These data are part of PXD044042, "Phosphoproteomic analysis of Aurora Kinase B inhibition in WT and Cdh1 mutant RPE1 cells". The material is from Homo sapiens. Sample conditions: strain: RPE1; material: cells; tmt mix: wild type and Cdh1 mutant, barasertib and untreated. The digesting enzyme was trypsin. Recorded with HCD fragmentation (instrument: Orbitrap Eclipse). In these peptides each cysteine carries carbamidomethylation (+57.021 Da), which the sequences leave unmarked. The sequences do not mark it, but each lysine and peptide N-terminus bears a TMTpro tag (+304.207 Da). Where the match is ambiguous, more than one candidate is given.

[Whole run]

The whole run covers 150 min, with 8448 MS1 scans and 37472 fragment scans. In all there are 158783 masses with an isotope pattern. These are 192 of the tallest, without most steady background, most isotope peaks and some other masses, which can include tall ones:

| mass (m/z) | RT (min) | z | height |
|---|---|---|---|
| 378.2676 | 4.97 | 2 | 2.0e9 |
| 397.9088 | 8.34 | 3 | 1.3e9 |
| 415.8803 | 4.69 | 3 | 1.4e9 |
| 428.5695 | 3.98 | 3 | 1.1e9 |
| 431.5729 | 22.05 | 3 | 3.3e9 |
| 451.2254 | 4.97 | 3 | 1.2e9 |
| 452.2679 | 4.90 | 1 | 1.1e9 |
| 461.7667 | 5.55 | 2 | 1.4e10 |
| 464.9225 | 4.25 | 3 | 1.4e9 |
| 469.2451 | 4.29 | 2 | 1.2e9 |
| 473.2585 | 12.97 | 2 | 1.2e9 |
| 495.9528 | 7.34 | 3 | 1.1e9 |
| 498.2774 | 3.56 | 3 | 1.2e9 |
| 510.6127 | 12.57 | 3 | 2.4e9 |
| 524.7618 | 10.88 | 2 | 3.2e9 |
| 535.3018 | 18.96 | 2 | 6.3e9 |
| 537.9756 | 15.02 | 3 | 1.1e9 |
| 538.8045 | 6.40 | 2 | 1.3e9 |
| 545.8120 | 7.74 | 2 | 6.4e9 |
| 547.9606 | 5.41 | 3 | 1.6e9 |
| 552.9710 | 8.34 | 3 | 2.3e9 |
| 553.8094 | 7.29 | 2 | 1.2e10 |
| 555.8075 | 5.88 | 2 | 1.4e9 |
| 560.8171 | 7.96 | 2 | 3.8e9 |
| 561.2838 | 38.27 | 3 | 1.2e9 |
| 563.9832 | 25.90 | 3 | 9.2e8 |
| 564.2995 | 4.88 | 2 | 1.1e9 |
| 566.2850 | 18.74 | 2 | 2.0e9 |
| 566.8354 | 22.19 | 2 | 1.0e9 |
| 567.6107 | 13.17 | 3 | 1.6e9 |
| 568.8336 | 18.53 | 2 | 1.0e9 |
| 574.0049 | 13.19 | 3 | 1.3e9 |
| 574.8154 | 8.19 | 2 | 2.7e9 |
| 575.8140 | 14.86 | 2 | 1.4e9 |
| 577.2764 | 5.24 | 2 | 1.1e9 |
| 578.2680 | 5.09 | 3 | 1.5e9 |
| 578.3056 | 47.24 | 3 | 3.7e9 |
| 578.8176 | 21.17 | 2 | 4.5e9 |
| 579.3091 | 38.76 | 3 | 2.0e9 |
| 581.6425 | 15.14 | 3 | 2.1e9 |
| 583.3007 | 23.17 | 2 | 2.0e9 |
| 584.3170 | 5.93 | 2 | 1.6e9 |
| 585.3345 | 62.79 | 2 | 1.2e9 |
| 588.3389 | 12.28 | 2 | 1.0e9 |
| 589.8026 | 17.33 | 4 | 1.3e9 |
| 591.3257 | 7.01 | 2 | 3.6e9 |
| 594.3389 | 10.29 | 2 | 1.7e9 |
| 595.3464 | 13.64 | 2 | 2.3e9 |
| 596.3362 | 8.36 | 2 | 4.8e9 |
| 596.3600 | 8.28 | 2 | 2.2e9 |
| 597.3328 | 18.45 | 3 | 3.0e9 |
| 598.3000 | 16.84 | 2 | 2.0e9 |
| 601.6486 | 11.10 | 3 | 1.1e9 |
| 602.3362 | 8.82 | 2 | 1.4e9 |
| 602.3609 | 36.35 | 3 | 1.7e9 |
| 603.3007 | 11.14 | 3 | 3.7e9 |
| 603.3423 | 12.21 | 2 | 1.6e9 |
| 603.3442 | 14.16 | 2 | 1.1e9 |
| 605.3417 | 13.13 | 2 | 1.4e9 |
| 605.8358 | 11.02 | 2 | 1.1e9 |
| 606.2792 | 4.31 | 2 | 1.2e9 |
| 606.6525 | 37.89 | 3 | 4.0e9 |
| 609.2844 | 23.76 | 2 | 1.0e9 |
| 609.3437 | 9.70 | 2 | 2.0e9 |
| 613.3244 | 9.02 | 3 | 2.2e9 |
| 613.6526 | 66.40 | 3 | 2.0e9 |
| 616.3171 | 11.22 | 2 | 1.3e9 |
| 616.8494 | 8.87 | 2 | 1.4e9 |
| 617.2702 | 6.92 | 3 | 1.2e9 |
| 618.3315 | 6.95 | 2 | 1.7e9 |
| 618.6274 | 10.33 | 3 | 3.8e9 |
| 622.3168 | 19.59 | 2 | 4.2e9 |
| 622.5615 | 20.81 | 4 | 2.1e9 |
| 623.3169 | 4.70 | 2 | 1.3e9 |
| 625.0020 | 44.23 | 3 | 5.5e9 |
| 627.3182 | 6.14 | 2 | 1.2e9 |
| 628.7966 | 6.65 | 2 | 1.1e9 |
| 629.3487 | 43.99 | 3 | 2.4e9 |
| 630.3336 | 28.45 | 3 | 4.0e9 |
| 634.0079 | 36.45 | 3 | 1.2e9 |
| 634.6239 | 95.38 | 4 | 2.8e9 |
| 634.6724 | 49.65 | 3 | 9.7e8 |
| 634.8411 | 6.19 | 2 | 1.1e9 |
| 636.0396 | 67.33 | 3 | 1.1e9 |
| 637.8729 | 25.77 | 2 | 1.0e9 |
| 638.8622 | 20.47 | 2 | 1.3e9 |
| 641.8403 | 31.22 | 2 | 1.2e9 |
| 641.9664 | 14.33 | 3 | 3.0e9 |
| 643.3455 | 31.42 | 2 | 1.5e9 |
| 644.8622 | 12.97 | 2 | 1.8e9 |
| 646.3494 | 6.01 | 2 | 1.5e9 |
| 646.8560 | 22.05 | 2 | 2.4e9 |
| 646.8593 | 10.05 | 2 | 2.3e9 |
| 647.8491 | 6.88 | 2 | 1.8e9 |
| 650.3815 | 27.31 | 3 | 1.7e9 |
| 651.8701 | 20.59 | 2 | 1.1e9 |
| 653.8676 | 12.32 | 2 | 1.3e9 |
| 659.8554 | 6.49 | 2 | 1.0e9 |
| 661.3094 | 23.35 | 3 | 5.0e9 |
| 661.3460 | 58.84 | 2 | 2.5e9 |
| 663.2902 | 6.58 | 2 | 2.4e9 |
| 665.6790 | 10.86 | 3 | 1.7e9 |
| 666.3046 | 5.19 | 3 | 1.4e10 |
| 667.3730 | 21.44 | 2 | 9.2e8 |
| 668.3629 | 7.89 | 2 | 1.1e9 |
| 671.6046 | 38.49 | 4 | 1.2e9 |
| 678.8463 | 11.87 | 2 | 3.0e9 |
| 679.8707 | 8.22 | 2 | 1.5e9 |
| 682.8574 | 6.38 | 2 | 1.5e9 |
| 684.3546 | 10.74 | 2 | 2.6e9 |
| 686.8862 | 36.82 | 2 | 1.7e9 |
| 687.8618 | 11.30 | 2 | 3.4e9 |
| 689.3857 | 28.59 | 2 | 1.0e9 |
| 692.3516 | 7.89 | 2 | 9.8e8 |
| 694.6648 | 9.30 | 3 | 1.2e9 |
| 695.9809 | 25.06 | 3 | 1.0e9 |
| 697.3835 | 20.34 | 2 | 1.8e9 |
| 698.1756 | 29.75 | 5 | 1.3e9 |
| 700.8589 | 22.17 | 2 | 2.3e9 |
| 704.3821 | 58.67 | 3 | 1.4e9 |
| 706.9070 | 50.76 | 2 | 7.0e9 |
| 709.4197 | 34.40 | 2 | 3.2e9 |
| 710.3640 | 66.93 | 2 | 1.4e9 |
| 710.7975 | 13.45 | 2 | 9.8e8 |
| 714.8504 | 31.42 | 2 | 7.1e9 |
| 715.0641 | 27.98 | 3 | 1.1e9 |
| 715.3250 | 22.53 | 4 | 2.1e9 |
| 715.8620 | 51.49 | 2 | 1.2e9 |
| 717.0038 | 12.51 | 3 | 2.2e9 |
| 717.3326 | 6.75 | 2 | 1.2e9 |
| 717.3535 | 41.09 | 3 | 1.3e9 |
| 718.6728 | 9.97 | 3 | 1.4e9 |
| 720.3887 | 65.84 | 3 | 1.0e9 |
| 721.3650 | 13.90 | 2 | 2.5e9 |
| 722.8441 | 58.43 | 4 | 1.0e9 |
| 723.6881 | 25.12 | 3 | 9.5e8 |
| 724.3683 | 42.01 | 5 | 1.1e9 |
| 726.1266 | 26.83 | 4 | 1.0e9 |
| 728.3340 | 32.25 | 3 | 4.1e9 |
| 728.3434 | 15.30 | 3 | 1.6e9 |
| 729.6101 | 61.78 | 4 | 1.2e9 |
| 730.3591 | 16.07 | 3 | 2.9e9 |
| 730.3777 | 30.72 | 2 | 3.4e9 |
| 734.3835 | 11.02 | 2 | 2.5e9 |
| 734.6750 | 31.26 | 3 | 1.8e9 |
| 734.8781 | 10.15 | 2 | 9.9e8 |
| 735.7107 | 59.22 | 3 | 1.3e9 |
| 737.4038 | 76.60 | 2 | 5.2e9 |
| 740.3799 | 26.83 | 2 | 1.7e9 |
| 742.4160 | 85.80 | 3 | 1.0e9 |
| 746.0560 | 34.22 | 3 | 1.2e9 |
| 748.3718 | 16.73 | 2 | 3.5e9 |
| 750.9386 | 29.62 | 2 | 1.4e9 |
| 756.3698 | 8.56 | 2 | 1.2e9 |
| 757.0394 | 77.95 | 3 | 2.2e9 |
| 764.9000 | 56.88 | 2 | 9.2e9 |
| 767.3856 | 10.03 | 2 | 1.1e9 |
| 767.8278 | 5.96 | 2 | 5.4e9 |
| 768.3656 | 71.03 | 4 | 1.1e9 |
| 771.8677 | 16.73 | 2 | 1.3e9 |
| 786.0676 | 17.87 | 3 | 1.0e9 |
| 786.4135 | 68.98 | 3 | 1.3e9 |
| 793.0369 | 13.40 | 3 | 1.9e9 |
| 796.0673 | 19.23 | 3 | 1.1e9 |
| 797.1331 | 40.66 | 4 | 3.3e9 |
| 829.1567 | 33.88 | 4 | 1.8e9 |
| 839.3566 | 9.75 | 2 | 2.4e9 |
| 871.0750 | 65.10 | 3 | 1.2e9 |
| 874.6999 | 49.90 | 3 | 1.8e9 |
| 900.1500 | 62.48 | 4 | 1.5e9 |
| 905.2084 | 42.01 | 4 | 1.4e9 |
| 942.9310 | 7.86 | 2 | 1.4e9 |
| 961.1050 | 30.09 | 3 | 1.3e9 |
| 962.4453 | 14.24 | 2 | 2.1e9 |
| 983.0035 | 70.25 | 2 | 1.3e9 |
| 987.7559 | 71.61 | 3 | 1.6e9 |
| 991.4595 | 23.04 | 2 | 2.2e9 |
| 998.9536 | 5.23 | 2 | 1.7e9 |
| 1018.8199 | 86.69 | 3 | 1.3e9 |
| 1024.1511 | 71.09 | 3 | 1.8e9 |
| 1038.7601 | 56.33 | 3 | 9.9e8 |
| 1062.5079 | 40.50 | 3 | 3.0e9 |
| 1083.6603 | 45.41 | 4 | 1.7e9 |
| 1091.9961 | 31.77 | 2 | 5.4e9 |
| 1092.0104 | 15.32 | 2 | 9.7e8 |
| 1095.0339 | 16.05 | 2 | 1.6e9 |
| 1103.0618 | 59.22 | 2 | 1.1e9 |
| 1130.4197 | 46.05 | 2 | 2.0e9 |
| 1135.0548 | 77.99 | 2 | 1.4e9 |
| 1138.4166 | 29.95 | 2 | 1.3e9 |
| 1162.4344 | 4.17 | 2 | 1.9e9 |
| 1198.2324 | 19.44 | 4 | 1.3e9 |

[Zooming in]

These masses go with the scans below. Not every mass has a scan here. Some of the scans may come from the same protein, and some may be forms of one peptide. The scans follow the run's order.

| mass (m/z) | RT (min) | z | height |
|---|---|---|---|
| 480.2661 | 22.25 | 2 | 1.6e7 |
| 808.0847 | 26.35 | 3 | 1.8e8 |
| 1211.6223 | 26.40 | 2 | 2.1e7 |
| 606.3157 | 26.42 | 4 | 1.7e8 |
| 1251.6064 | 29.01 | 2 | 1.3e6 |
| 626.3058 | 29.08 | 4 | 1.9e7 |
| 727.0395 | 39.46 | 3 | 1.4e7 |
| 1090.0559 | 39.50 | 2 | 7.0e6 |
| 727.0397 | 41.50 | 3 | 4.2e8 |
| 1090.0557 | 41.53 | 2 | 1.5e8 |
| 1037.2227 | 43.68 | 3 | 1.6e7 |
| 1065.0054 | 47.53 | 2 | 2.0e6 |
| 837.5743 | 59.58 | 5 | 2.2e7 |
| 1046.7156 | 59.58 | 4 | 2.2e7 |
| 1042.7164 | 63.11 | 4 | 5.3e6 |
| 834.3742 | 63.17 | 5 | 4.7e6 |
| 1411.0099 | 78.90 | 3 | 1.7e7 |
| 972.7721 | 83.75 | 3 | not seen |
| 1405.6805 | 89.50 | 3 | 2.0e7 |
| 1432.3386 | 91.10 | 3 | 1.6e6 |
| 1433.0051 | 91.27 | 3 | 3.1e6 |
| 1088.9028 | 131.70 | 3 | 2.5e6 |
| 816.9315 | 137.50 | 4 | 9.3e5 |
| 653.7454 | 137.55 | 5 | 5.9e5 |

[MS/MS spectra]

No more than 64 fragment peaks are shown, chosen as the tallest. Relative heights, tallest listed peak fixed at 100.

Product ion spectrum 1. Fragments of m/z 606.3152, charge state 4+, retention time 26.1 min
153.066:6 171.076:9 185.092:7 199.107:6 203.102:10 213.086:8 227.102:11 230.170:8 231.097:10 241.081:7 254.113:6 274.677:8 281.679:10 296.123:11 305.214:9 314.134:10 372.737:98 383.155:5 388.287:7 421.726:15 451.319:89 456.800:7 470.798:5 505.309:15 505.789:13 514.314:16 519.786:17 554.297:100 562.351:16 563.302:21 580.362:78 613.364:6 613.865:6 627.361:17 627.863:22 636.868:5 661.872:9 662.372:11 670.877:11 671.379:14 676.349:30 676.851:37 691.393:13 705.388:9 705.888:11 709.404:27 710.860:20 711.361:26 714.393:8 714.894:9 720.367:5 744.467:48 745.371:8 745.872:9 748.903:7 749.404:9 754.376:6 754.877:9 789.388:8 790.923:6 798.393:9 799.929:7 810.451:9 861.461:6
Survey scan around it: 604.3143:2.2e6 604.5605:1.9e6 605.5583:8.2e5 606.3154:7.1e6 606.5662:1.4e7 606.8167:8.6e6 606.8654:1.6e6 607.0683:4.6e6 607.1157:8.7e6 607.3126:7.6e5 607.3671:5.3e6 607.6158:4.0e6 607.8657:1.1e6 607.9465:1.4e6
Sequences that fit:
- SRLT[Phospho]PVSPESSSTEEK, 90%
- S[Phospho]RLTPVSPESSSTEEK, 5%
What each peak is under the best match:
- int SP, 185.092
- int PE-CO, 199.107
- int TE-CO, 203.102
- int TE-H2O, 213.086
- int PE, 227.102
- int TE, 231.097
- b2++, 274.677
- y2-H2O++, 281.679
- int SPE-H2O, 296.123
- whole tag, 305.214
- int SPE, 314.134
- b4-H3PO4++, 372.737
- b4++, 421.726
- y1, 451.319
- b6-H3PO4++, 470.798
- b7-H3PO4++, 514.314
- b6++, 519.786
- b7-H2O++, 554.297
- y2-H2O, 562.351
- b7++, 563.302
- y2, 580.362
- b9-H3PO4++, 627.361
- b9-H3PO4++ isotope, 627.863
- b10-H3PO4++, 670.877
- b10-H3PO4++ isotope, 671.379
- b9++, 676.349
- b9++ isotope, 676.851
- y3-H2O, 691.393
- y3, 709.404
- b10-H2O++, 710.860
- b10-H2O++ isotope, 711.361
- b11-H3PO4++, 714.393
- b11-H3PO4++ isotope, 714.894
- b4-H3PO4, 744.467
- b11-H2O++, 754.376
- b11-H2O++ isotope, 754.877
- y4, 810.451

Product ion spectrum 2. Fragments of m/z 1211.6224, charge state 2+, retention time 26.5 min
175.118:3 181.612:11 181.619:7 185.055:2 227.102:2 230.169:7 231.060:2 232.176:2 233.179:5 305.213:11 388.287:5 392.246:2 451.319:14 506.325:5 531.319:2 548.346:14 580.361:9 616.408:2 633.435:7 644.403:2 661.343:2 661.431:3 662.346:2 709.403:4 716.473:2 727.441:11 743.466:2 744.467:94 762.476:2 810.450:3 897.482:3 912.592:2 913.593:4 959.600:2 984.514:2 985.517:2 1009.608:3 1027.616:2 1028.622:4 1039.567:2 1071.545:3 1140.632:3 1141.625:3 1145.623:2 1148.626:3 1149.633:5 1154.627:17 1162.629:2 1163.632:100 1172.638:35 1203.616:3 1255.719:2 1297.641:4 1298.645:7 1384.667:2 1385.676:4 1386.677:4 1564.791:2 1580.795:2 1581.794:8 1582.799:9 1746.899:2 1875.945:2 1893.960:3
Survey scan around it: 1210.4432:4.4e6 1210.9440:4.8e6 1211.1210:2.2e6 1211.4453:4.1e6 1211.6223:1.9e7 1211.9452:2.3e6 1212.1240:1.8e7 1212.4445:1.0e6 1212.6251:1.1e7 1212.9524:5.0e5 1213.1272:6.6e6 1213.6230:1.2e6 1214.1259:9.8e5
Same neutral mass as scan 1, at another charge and at about the same time. The peaks in common include that scan's y1, y2, y3 and y4.
Sequences that fit:
- SRLT[Phospho]PVSPESSSTEEK, 95%
- SRLTPVS[Phospho]PESSSTEEK, 5%
What each peak is under the best match:
- whole tag, 305.213
- b1, 392.246
- y1, 451.319
- b2-NH3, 531.319
- b2, 548.346
- y2, 580.361
- a3, 633.435
- b3-NH3, 644.403
- b3, 661.431
- y3, 709.403
- b4-H3PO4, 744.467
- y4, 810.450
- y5, 897.482
- y6, 984.514
- y6 isotope, 985.517
- b7-H3PO4, 1027.616
- y7, 1071.545
- prec-H3PO4++, 1162.629
- y9, 1297.641
- y10, 1384.667
- y12, 1580.795

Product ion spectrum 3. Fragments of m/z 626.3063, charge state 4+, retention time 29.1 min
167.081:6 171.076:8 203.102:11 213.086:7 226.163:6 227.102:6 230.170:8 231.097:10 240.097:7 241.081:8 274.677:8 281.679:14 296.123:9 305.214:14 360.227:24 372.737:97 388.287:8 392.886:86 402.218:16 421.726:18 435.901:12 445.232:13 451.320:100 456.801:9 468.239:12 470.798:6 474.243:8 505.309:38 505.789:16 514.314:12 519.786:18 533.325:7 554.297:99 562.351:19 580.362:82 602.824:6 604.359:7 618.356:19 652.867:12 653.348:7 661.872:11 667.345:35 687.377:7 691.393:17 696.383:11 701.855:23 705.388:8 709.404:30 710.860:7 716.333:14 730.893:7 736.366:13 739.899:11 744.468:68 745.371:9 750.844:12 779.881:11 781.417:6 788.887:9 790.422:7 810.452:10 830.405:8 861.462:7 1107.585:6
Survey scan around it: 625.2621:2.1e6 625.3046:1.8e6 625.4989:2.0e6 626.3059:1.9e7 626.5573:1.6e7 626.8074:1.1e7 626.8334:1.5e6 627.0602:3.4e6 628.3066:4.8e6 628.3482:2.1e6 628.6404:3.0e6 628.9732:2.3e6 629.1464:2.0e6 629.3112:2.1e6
Relative to scan 1, this peptide measures about 79.96 Da heavier. The peaks in common include that scan's b2++, b4++, b6++, y1, y2, y3 and y4. Moved by the same mass, divided by the ion's charge: that scan's b9++ to 716.333.
Sequences that fit:
- SRLT[Phospho]PVS[Phospho]PESSSTEEK, 95%
What each peak is:
- int TE-CO, 203.102
- int TE-H2O, 213.086
- y1++, 226.163
- int PE, 227.102
- int TE, 231.097
- b2++, 274.677
- y2-H2O++, 281.679
- whole tag, 305.214
- b4-H3PO4++, 372.737
- b4++, 421.726
- y1, 451.320
- b6-H3PO4++, 470.798
- b6++, 519.786
- b7-H3PO4++, 554.297
- y2-H2O, 562.351
- y2, 580.362
- b8-H3PO4++, 602.824
- b9-H3PO4++, 667.345
- y3-H2O, 691.393
- y3, 709.404
- b10-H3PO4++, 710.860
- b9++, 716.333
- b4-H3PO4, 744.468
- b10-H2O++, 750.844
- y4, 810.452
- b7-H3PO4, 1107.585

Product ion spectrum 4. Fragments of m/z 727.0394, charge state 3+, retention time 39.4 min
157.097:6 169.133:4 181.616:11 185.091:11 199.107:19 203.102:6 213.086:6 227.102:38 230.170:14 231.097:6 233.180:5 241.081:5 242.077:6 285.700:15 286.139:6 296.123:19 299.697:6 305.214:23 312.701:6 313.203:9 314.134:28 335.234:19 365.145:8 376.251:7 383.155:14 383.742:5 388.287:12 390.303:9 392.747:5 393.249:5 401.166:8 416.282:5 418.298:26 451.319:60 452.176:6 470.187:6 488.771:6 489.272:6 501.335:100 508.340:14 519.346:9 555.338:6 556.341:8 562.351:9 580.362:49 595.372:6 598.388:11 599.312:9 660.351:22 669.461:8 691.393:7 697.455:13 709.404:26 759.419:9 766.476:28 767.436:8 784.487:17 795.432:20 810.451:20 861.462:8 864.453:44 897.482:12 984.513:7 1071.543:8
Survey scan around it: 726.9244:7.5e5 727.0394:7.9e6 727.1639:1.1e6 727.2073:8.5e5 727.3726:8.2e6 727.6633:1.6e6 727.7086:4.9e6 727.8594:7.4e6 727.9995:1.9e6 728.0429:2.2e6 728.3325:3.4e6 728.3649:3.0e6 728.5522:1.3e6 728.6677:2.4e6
Relative to scan 2, the neutral mass is about 243.13 Da lighter. Recurring here: scan 2's y1, y2, y3, y4, y5, y6 and y7. Shifted by that mass: that scan's b3 to 418.298 (b1 here).
Sequences that fit:
- LT[Phospho]PVSPESSSTEEK, 99%
What each peak is:
- int SP-CO, 157.097
- int SP, 185.091
- int PE-CO, 199.107
- int TE-CO, 203.102
- int TE-H2O, 213.086
- int PE, 227.102
- int TE, 231.097
- int SPE-H2O, 296.123
- whole tag, 305.214
- int SPE, 314.134
- a1, 390.303
- int SPES, 401.166
- b1, 418.298
- y1, 451.319
- b2-H3PO4, 501.335
- y2-H2O, 562.351
- y2, 580.362
- b3-H3PO4, 598.388
- b2, 599.312
- y3-H2O, 691.393
- b4-H3PO4, 697.455
- y3, 709.404
- a4, 767.436
- b5-H3PO4, 784.487
- b4, 795.432
- y4, 810.451
- b5-H2O, 864.453
- y5, 897.482
- y6, 984.513
- y7, 1071.543

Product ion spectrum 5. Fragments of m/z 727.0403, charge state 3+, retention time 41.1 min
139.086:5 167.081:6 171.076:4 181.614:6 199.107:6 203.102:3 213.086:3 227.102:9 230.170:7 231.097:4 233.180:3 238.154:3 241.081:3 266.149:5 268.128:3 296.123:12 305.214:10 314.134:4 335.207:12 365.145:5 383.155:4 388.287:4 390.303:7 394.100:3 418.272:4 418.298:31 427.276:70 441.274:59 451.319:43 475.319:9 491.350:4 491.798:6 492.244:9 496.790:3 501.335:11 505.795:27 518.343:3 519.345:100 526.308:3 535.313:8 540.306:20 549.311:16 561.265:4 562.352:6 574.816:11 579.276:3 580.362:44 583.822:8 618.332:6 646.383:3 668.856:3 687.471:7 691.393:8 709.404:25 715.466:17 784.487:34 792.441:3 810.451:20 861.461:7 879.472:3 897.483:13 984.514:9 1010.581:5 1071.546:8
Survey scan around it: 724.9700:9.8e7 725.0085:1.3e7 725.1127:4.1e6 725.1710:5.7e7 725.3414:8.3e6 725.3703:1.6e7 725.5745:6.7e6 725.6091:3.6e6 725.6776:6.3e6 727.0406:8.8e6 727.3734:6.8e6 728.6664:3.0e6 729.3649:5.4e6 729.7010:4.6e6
Same precursor as scan 4, but 2 min later. A modification may sit on another residue here, which would move the fragments between the two sites. Shared peaks include scan 4's b1, y1, y2, y3, y4, y5, y6 and y7.
Sequences that fit:
- LTPVS[Phospho]PESSSTEEK, 99%
What each peak is:
- int TP, 199.107
- int TE-CO, 203.102
- int TE-H2O, 213.086
- int PE, 227.102
- int TE, 231.097
- int PES-H2O, 296.123
- whole tag, 305.214
- int PES, 314.134
- a1, 390.303
- int S[Phospho]PE, 394.100
- b1, 418.298
- y1, 451.319
- a2, 491.350
- b2-H2O, 501.335
- b2, 519.345
- y2-H2O, 562.352
- y2, 580.362
- a4, 687.471
- y3-H2O, 691.393
- y3, 709.404
- b4, 715.466
- b5-H3PO4, 784.487
- y4-H2O, 792.441
- y4, 810.451
- y5-H2O, 879.472
- y5, 897.483
- y6, 984.514
- b7-H3PO4, 1010.581
- y7, 1071.546

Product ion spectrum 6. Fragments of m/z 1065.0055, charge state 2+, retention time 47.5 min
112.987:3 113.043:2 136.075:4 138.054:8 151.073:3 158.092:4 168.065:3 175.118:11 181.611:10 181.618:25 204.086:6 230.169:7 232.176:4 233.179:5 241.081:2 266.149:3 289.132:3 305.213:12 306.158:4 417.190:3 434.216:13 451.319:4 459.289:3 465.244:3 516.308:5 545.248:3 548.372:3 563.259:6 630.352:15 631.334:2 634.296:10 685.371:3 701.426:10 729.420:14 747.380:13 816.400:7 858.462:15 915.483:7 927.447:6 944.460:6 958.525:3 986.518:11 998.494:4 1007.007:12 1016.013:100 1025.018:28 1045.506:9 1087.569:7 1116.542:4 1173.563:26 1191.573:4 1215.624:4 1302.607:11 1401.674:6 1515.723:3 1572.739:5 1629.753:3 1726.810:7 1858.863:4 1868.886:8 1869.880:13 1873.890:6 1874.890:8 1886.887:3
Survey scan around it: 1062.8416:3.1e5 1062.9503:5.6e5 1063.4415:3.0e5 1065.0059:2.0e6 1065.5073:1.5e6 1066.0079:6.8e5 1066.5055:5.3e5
Sequences that fit:
- PGGNVEGATQS[Phospho]LAEQMR, 99%
What each peak is:
- y1-NH3, 158.092
- y1, 175.118
- y2-NH3, 289.132
- whole tag, 305.213
- y2, 306.158
- y3-NH3, 417.190
- y3, 434.216
- b2, 459.289
- b3, 516.308
- y4-H2O, 545.248
- y4, 563.259
- b4, 630.352
- y5, 634.296
- a5, 701.426
- b5, 729.420
- y6, 747.380
- y7-H3PO4, 816.400
- b6, 858.462
- b7, 915.483
- y8-H3PO4, 944.460
- a8, 958.525
- b8, 986.518
- prec-H3PO4++, 1016.013
- y9-H3PO4, 1045.506
- b9, 1087.569
- y10-H3PO4, 1116.542
- y11-H3PO4, 1173.563
- b10, 1215.624
- y12-H3PO4, 1302.607
- y13-H3PO4, 1401.674
- y14-H3PO4, 1515.723
- y15-H3PO4, 1572.739
- y16-H3PO4, 1629.753

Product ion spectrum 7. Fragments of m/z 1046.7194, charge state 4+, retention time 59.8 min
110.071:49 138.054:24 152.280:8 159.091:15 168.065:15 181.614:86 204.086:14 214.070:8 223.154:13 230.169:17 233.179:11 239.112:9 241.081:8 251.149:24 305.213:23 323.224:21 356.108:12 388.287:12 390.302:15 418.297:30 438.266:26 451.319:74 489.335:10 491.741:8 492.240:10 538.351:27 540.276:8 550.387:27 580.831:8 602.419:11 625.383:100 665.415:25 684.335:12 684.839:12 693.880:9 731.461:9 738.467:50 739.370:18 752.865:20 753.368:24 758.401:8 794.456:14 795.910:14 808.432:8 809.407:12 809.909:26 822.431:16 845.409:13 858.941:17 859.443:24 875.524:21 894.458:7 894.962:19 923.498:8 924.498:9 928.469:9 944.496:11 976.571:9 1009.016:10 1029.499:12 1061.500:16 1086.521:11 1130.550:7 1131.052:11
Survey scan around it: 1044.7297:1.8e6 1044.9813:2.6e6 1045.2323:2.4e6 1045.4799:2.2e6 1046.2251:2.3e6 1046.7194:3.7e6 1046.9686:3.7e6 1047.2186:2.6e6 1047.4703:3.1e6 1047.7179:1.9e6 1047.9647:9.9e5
Sequences that fit:
- IALESEGRPEEQM[Oxidation]ESDNCS[Phospho]GGDDDWTHLSSK, 85%
- IALESEGRPEEQM[Oxidation]ES[Phospho]DNCSGGDDDWTHLSSK, 10%
What each peak is under the best match:
- imm(H), 110.071
- imm(W), 159.091
- int HL-CO, 223.154
- int TH, 239.112
- int HL, 251.149
- whole tag, 305.213
- a1, 390.302
- b1, 418.297
- y5++, 438.266
- y1, 451.319
- b2, 489.335
- y2, 538.351
- b8++, 580.831
- b3, 602.419
- y3, 625.383
- b10++, 693.880
- b4, 731.461
- y4, 738.467
- b11++, 758.401
- b12++, 822.431
- y5, 875.524
- y6, 976.571
- b16++, 1061.500

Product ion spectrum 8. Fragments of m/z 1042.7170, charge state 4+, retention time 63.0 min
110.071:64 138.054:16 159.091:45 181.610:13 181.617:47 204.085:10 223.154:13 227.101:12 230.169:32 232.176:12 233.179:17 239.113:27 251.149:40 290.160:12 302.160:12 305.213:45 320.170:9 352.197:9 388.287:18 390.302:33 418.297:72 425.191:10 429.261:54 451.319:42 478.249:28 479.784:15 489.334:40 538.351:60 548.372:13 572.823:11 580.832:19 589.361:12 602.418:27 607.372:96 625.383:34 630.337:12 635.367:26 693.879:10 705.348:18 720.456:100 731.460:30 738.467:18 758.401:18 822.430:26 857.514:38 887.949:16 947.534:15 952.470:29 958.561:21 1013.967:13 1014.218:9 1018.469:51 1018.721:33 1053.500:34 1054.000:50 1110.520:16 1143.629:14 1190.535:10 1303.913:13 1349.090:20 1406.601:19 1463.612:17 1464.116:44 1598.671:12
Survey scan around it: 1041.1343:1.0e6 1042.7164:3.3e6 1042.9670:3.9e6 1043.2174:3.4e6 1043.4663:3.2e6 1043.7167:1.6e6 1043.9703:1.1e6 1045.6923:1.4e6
Against scan 7, this peptide measures about 16.01 Da lighter. The peaks in common include scan 7's b3, b4, b8++, b10++, b11++, b12++, y1 and y2. Moved by the same mass, divided by the ion's charge: scan 7's b16++ to 1053.500.
Sequences that fit:
- IALESEGRPEEQMESDNCSGGDDDWTHLS[Phospho]SK, 98%
What each peak is:
- imm(H), 110.071
- imm(W), 159.091
- int HL-CO, 223.154
- int PE, 227.101
- int TH, 239.113
- int HL, 251.149
- whole tag, 305.213
- int THL, 352.197
- a1, 390.302
- b1, 418.297
- int WTH, 425.191
- y5-H3PO4++, 429.261
- y1, 451.319
- y5++, 478.249
- y6-H3PO4++, 479.784
- b2, 489.334
- y2, 538.351
- y7-H3PO4++, 572.823
- b8++, 580.832
- b3, 602.418
- y3-H3PO4, 607.372
- y8-H3PO4++, 630.337
- b10++, 693.879
- y3, 705.348
- y4-H3PO4, 720.456
- b4, 731.460
- b11++, 758.401
- b12++, 822.430
- y5-H3PO4, 857.514
- b13++, 887.949
- b6, 947.534
- b14++, 952.470
- y6-H3PO4, 958.561
- b16++, 1053.500
- b16++ isotope, 1054.000
- b17++, 1110.520
- b8-NH3, 1143.629
- b18++, 1190.535
- b24++, 1463.612
- b24++ isotope, 1464.116
- b26-NH3++, 1598.671

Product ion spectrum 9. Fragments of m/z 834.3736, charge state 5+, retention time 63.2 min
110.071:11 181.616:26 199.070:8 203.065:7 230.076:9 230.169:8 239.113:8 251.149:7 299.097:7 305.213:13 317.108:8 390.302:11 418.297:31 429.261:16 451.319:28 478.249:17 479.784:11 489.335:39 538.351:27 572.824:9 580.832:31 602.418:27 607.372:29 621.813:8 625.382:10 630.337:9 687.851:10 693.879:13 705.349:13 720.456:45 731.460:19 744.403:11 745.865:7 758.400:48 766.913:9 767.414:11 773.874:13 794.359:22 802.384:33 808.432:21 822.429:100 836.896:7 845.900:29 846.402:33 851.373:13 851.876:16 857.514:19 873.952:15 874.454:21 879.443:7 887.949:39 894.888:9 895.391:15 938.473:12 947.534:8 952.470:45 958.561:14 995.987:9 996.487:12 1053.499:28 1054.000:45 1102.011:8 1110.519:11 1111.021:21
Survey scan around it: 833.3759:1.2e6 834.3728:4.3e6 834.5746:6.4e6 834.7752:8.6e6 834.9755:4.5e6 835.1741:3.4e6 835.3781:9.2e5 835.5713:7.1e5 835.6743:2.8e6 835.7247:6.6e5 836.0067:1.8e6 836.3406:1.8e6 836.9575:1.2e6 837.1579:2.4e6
The same neutral mass as scan 8, at another charge and at about the same time. Recurring here: that scan's b13++, b14++, b16++, b17++, y1, y2, y3 and y5++.
Sequences that fit:
- IALESEGRPEEQMESDNCSGGDDDWTHLS[Phospho]SK, 98%
What each peak is:
- imm(H), 110.071
- int SD, 203.065
- int DN, 230.076
- int TH, 239.113
- int HL, 251.149
- int SDN-H2O, 299.097
- whole tag, 305.213
- int SDN, 317.108
- a1, 390.302
- b1, 418.297
- y5-H3PO4++, 429.261
- y1, 451.319
- y5++, 478.249
- y6-H3PO4++, 479.784
- b2, 489.335
- y2, 538.351
- y7-H3PO4++, 572.824
- b8++, 580.832
- b3, 602.418
- y3-H3PO4, 607.372
- y7++, 621.813
- y8-H3PO4++, 630.337
- y9-H3PO4++, 687.851
- b10++, 693.879
- y3, 705.349
- y4-H3PO4, 720.456
- b4, 731.460
- b11++, 758.400
- y11-H3PO4++, 773.874
- y10++, 794.359
- y12-H3PO4++, 802.384
- b12++, 822.429
- y13-H3PO4++, 845.900
- y13-H3PO4++ isotope, 846.402
- y12++, 851.373
- y12++ isotope, 851.876
- y5-H3PO4, 857.514
- b13-NH3++, 879.443
- b13++, 887.949
- y13++, 894.888
- y13++ isotope, 895.391
- y5-NH3, 938.473
- b6, 947.534
- b14++, 952.470
- y6-H3PO4, 958.561
- b15++, 995.987
- b15++ isotope, 996.487
- b16++, 1053.499
- b16++ isotope, 1054.000
- b17-NH3++, 1102.011
- b17++, 1110.519
- b17++ isotope, 1111.021

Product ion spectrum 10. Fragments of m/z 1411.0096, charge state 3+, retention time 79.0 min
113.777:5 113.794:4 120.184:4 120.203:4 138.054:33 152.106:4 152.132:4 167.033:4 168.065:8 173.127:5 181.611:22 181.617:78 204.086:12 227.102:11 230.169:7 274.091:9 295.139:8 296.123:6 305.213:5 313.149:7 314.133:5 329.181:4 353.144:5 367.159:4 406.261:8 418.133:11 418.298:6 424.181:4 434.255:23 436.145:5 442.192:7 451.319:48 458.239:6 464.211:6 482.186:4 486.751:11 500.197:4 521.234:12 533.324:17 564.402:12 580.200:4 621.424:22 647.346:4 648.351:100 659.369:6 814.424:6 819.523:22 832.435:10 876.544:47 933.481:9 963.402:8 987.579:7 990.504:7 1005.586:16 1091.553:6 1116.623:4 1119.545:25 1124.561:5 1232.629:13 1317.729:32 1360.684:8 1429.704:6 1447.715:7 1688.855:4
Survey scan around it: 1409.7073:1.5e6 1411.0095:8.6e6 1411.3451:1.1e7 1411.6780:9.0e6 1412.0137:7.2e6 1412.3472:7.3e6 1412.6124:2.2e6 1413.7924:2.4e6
Sequences that fit:
- EVDPSTGELQSLQM[Oxidation]PESEGPSS[Phospho]LDPSQEGPTGLK, 35%
- EVDPSTGELQSLQM[Oxidation]PESEGPS[Phospho]SLDPSQEGPTGLK, 30%
- EVDPSTGELQSLQM[Oxidation]PES[Phospho]EGPSSLDPSQEGPTGLK, 30%
What each peak is under the best match:
- int PE, 227.102
- int PSQ-H2O, 295.139
- int PES-H2O, 296.123
- whole tag, 305.213
- int PSQ, 313.149
- int PES, 314.133
- int LQS, 329.181
- a1, 406.261
- b1, 434.255
- int PSQE, 442.192
- y1, 451.319
- int PESEG, 500.197
- b2, 533.324
- y2, 564.402
- int PSS[Phospho]LD, 580.200
- y3, 621.424
- b3, 648.351
- y10++, 659.369
- b5-H2O, 814.424
- y5, 819.523
- b5, 832.435
- y6, 876.544
- b6, 933.481
- y7-H2O, 987.579
- b7, 990.504
- y7, 1005.586
- a8, 1091.553
- y8-NH3, 1116.623
- b8, 1119.545
- b9, 1232.629
- y10, 1317.729
- b10, 1360.684
- b11-H2O, 1429.704
- b11, 1447.715
- b13, 1688.855

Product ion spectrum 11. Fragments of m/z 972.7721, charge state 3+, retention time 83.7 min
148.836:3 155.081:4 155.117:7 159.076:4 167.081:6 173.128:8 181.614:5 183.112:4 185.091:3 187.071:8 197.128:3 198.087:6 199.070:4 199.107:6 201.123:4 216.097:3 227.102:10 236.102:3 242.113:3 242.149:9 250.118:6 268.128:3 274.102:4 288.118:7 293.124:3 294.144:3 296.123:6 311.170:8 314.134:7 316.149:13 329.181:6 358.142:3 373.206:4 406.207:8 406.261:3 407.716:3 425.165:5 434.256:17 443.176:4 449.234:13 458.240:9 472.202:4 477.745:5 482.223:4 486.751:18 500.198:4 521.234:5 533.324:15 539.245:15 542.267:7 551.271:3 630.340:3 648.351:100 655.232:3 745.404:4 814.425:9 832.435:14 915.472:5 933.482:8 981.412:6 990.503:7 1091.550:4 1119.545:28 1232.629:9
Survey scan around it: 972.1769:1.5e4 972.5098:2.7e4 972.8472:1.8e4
Sequences that fit:
- EVDPSTGELQSLQMPESEGPSS[Phospho]LD, 75%
- EVDPSTGELQSLQMPESEGPS[Phospho]SLD, 10%
What each peak is under the best match:
- int GP, 155.081
- int TG, 159.076
- int PS-H2O, 167.081
- int SL-CO, 173.128
- int SL-H2O, 183.112
- int PS, 185.091
- int GE, 187.071
- int QS-H2O, 198.087
- int PE-CO, 199.107
- int SL, 201.123
- int QS, 216.097
- int PE, 227.102
- int GPS, 242.113
- int LQ, 242.149
- int SEG, 274.102
- int TGE, 288.118
- int PES-H2O, 296.123
- int LQS-H2O, 311.170
- int PES, 314.134
- y3-H3PO4, 316.149
- int LQS, 329.181
- int MPE, 358.142
- a1, 406.261
- b1, 434.256
- int PESE, 443.176
- int PSTGE, 472.202
- int PESEG, 500.198
- b2, 533.324
- b3-H2O, 630.340
- b3, 648.351
- y6, 655.232
- b4, 745.404
- b5-H2O, 814.425
- b5, 832.435
- b6-H2O, 915.472
- b6, 933.482
- b7, 990.503
- a8, 1091.550
- b8, 1119.545
- b9, 1232.629

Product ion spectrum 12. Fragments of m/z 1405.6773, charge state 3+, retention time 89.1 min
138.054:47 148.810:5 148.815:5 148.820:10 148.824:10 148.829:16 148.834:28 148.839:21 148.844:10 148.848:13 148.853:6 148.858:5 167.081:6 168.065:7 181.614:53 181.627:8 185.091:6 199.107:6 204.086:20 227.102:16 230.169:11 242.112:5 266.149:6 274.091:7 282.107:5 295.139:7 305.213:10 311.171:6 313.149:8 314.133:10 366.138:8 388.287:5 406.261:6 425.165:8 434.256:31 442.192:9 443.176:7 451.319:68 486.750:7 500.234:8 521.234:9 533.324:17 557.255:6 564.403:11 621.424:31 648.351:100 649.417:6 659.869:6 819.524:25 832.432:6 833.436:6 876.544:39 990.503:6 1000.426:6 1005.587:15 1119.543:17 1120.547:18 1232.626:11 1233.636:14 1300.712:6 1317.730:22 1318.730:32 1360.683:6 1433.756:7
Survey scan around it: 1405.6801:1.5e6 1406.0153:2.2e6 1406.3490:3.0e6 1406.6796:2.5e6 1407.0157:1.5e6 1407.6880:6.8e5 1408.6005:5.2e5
Sequences that fit:
- EVDPSTGELQS[Phospho]LQMPESEGPSSLDPSQEGPTGLK, 30%
- EVDPSTGELQSLQMPESEGPSS[Phospho]LDPSQEGPTGLK, 20%
- EVDPSTGELQSLQMPESEGPS[Phospho]SLDPSQEGPTGLK, 20%
- EVDPSTGELQSLQMPES[Phospho]EGPSSLDPSQEGPTGLK, 20%
What each peak is under the best match:
- int PS-H2O, 167.081
- int PS, 185.091
- int PT, 199.107
- int PE, 227.102
- int GPS, 242.112
- int PSQ-H2O, 295.139
- whole tag, 305.213
- int PSQ, 313.149
- int PES, 314.133
- a1, 406.261
- b1, 434.256
- int PSQE, 442.192
- int PESE, 443.176
- y1, 451.319
- int PSSLD, 500.234
- b2, 533.324
- y2, 564.403
- y3, 621.424
- b3, 648.351
- y5, 819.524
- b5, 832.432
- y6, 876.544
- b7, 990.503
- y7, 1005.587
- b8, 1119.543
- b8 isotope, 1120.547
- b9, 1232.626
- b9 isotope, 1233.636
- y10-NH3, 1300.712
- y10, 1317.730
- y10 isotope, 1318.730
- b10, 1360.683

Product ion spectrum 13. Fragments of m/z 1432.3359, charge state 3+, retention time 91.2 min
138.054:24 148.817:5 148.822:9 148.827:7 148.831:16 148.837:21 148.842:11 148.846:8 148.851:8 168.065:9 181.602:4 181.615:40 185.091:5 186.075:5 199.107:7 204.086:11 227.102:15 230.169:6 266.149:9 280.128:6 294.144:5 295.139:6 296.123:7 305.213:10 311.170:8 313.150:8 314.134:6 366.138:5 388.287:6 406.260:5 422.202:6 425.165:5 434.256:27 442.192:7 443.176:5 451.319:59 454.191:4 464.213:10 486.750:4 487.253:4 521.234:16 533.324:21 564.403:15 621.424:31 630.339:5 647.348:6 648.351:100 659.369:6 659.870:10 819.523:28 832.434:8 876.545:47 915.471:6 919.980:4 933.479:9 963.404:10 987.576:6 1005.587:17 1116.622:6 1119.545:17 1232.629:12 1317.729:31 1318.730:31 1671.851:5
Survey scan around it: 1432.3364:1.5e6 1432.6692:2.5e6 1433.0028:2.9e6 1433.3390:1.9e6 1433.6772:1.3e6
Sequences that fit:
- EVDPSTGELQS[Phospho]LQMPESEGPSS[Phospho]LDPSQEGPTGLK, 20%
- EVDPSTGELQS[Phospho]LQMPES[Phospho]EGPSSLDPSQEGPTGLK, 20%
- EVDPSTGELQS[Phospho]LQMPESEGPS[Phospho]SLDPSQEGPTGLK, 20%
- EVDPSTGELQSLQMPESEGPS[Phospho]S[Phospho]LDPSQEGPTGLK, 10%
What each peak is under the best match:
- int PS, 185.091
- int PT, 199.107
- int PE, 227.102
- int PSQ-H2O, 295.139
- int PES-H2O, 296.123
- whole tag, 305.213
- int PSQ, 313.150
- int PES, 314.134
- a1, 406.260
- b1, 434.256
- int PSQE, 442.192
- int PESE, 443.176
- y1, 451.319
- b2, 533.324
- y2, 564.403
- y3, 621.424
- b3-H2O, 630.339
- b3, 648.351
- y10++, 659.369
- y5, 819.523
- b5, 832.434
- y6, 876.545
- b6-H2O, 915.471
- b6, 933.479
- y7-H2O, 987.576
- y7, 1005.587
- y8-NH3, 1116.622
- b8, 1119.545
- b9, 1232.629
- y10, 1317.729
- y10 isotope, 1318.730

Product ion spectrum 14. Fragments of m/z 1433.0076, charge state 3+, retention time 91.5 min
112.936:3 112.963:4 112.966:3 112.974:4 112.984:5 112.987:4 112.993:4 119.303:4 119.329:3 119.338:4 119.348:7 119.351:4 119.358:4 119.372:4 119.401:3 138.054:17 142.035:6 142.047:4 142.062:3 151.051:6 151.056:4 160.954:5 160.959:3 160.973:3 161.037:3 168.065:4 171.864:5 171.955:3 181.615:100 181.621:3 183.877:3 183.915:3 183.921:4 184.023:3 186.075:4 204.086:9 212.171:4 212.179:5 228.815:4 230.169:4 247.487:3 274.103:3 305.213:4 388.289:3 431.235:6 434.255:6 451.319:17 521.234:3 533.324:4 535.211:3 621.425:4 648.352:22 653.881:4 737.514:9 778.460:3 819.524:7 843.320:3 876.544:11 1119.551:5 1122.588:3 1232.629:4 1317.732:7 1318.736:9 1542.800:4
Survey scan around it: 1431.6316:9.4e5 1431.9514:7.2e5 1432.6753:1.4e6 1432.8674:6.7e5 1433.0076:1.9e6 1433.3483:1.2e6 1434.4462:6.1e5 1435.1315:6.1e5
Sequences that fit:
- EVDPSTGELQS[Phospho]LQMPESEGPSS[Phospho]LDPSQEGPTGLK selected as M+2, 25%
- EVDPSTGELQS[Phospho]LQMPESEGPS[Phospho]SLDPSQEGPTGLK selected as M+2, 20%
- EVDPSTGELQS[Phospho]LQMPES[Phospho]EGPSSLDPSQEGPTGLK selected as M+2, 20%
- EVDPSTGELQSLQMPESEGPS[Phospho]S[Phospho]LDPSQEGPTGLK selected as M+2, 10%
What each peak is under the best match:
- int SEG, 274.103
- whole tag, 305.213
- b1, 434.255
- y1, 451.319
- b2, 533.324
- y3, 621.425
- b3, 648.352
- y5, 819.524
- y6, 876.544
- b8, 1119.551
- b9, 1232.629
- y10, 1317.732
- y10 isotope, 1318.736
- b12-H3PO4, 1542.800

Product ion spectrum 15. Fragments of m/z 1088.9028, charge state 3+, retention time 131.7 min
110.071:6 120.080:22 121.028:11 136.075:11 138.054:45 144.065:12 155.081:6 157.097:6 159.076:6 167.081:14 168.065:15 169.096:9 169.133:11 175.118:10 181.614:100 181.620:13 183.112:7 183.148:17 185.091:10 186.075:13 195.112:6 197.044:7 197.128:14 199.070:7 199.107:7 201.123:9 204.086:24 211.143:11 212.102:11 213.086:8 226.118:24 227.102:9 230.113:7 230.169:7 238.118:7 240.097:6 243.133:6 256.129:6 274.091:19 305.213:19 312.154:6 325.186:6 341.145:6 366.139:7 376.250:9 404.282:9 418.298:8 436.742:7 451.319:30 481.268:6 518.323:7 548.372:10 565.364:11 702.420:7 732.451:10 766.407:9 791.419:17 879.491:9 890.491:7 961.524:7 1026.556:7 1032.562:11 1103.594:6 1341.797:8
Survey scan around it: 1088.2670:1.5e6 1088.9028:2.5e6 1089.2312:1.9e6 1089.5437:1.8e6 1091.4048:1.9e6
Sequences that fit:
- NVGESVAAALS[Phospho]PLGIEVDIDVEHGGK, 90%
What each peak is:
- imm(H), 110.071
- whole tag, 305.213
- y1, 451.319
- b2, 518.323
- y3, 565.364
- y4, 702.420
- b5, 791.419
- b6, 890.491
- b7, 961.524
- b8, 1032.562
- b9, 1103.594

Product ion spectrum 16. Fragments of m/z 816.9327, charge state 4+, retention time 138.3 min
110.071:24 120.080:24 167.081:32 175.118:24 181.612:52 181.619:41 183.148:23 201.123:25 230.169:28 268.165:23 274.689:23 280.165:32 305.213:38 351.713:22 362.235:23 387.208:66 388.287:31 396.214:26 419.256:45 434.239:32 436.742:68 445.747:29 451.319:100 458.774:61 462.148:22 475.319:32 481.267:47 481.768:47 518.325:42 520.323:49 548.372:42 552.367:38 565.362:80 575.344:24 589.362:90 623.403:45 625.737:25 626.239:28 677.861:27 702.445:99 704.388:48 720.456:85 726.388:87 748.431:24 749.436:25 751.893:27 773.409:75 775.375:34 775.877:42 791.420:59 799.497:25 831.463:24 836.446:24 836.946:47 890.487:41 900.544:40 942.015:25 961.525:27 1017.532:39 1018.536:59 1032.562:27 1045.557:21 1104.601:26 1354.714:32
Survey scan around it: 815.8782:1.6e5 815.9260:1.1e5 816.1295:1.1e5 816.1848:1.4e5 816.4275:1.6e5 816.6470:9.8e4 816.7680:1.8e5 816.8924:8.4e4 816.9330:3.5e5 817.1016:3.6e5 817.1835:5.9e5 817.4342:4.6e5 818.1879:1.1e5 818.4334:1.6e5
The same neutral mass as scan 15, at another charge, but 7 min later. The peaks in common include that scan's b2, b5, b6, b7, b8, y1 and y3.
Sequences that fit:
- NVGESVAAALS[Phospho]PLGIEVDIDVEHGGK, 99%
What each peak is:
- imm(H), 110.071
- int PLG, 268.165
- whole tag, 305.213
- y4++, 351.713
- b1, 419.256
- y1, 451.319
- b2, 518.325
- y3, 565.362
- b3, 575.344
- y10-H2O++, 677.861
- b4, 704.388
- b5-H2O, 773.409
- b5, 791.420
- y5, 831.463
- y13++, 836.446
- y13++ isotope, 836.946
- b6, 890.487
- b7, 961.525
- b8, 1032.562
- y7, 1045.557
- y10-H2O, 1354.714

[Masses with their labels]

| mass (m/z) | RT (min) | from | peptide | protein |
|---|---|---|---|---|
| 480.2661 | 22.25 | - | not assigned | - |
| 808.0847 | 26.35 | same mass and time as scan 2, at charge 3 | SRLT[Phospho]PVSPESSSTEEK (site uncertain) | SQSTM1 |
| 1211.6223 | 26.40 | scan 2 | SRLT[Phospho]PVSPESSSTEEK (site uncertain) | SQSTM1 |
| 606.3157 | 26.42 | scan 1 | SRLT[Phospho]PVSPESSSTEEK (site uncertain) | SQSTM1 |
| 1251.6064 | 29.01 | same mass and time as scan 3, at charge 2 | SRLT[Phospho]PVS[Phospho]PESSSTEEK | SQSTM1 |
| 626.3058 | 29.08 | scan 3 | SRLT[Phospho]PVS[Phospho]PESSSTEEK | SQSTM1 |
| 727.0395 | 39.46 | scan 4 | LT[Phospho]PVSPESSSTEEK | SQSTM1 |
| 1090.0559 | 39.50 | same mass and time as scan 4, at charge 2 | LT[Phospho]PVSPESSSTEEK | SQSTM1 |
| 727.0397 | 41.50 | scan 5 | LTPVS[Phospho]PESSSTEEK | SQSTM1 |
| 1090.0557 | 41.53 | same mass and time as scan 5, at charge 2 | LTPVS[Phospho]PESSSTEEK | SQSTM1 |
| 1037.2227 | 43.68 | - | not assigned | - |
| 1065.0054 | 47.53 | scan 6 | PGGNVEGATQS[Phospho]LAEQMR | SQSTM1 |
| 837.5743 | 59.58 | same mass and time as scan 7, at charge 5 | IALESEGRPEEQM[Oxidation]ESDNCS[Phospho]GGDDDWTHLSSK (site uncertain) | SQSTM1 |
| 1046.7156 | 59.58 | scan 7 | IALESEGRPEEQM[Oxidation]ESDNCS[Phospho]GGDDDWTHLSSK (site uncertain) | SQSTM1 |
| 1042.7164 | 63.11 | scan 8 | IALESEGRPEEQMESDNCSGGDDDWTHLS[Phospho]SK | SQSTM1 |
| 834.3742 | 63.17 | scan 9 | IALESEGRPEEQMESDNCSGGDDDWTHLS[Phospho]SK | SQSTM1 |
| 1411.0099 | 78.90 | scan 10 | EVDPSTGELQSLQM[Oxidation]PESEGPSS[Phospho]LDPSQEGPTGLK (site uncertain) | SQSTM1 |
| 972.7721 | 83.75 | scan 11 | EVDPSTGELQSLQMPESEGPSS[Phospho]LD (site uncertain) | SQSTM1 |
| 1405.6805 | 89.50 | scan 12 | EVDPSTGELQS[Phospho]LQMPESEGPSSLDPSQEGPTGLK (site uncertain) | SQSTM1 |
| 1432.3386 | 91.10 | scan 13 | EVDPSTGELQS[Phospho]LQMPESEGPSS[Phospho]LDPSQEGPTGLK (only a guess) | SQSTM1, if the peptide is right |
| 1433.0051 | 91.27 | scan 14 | EVDPSTGELQS[Phospho]LQMPESEGPSS[Phospho]LDPSQEGPTGLK selected as M+2 (only a guess) | SQSTM1, if the peptide is right |
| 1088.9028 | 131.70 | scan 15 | NVGESVAAALS[Phospho]PLGIEVDIDVEHGGK | SQSTM1 |
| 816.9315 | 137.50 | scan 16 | NVGESVAAALS[Phospho]PLGIEVDIDVEHGGK | SQSTM1 |
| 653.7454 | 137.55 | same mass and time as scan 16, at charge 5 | NVGESVAAALS[Phospho]PLGIEVDIDVEHGGK | SQSTM1 |

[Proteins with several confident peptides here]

- Scans 1, 2, 3, 4, 5, 6, 7, 8, 9, 10, 11, 12, 15 and 16: 7 peptides of Sequestosome-1 (SQSTM1, Q13501). These scans cover residues 239-264, 266-281, 296-312 and 314-378 of its 440 residues. Scans 13 and 14 may belong here too.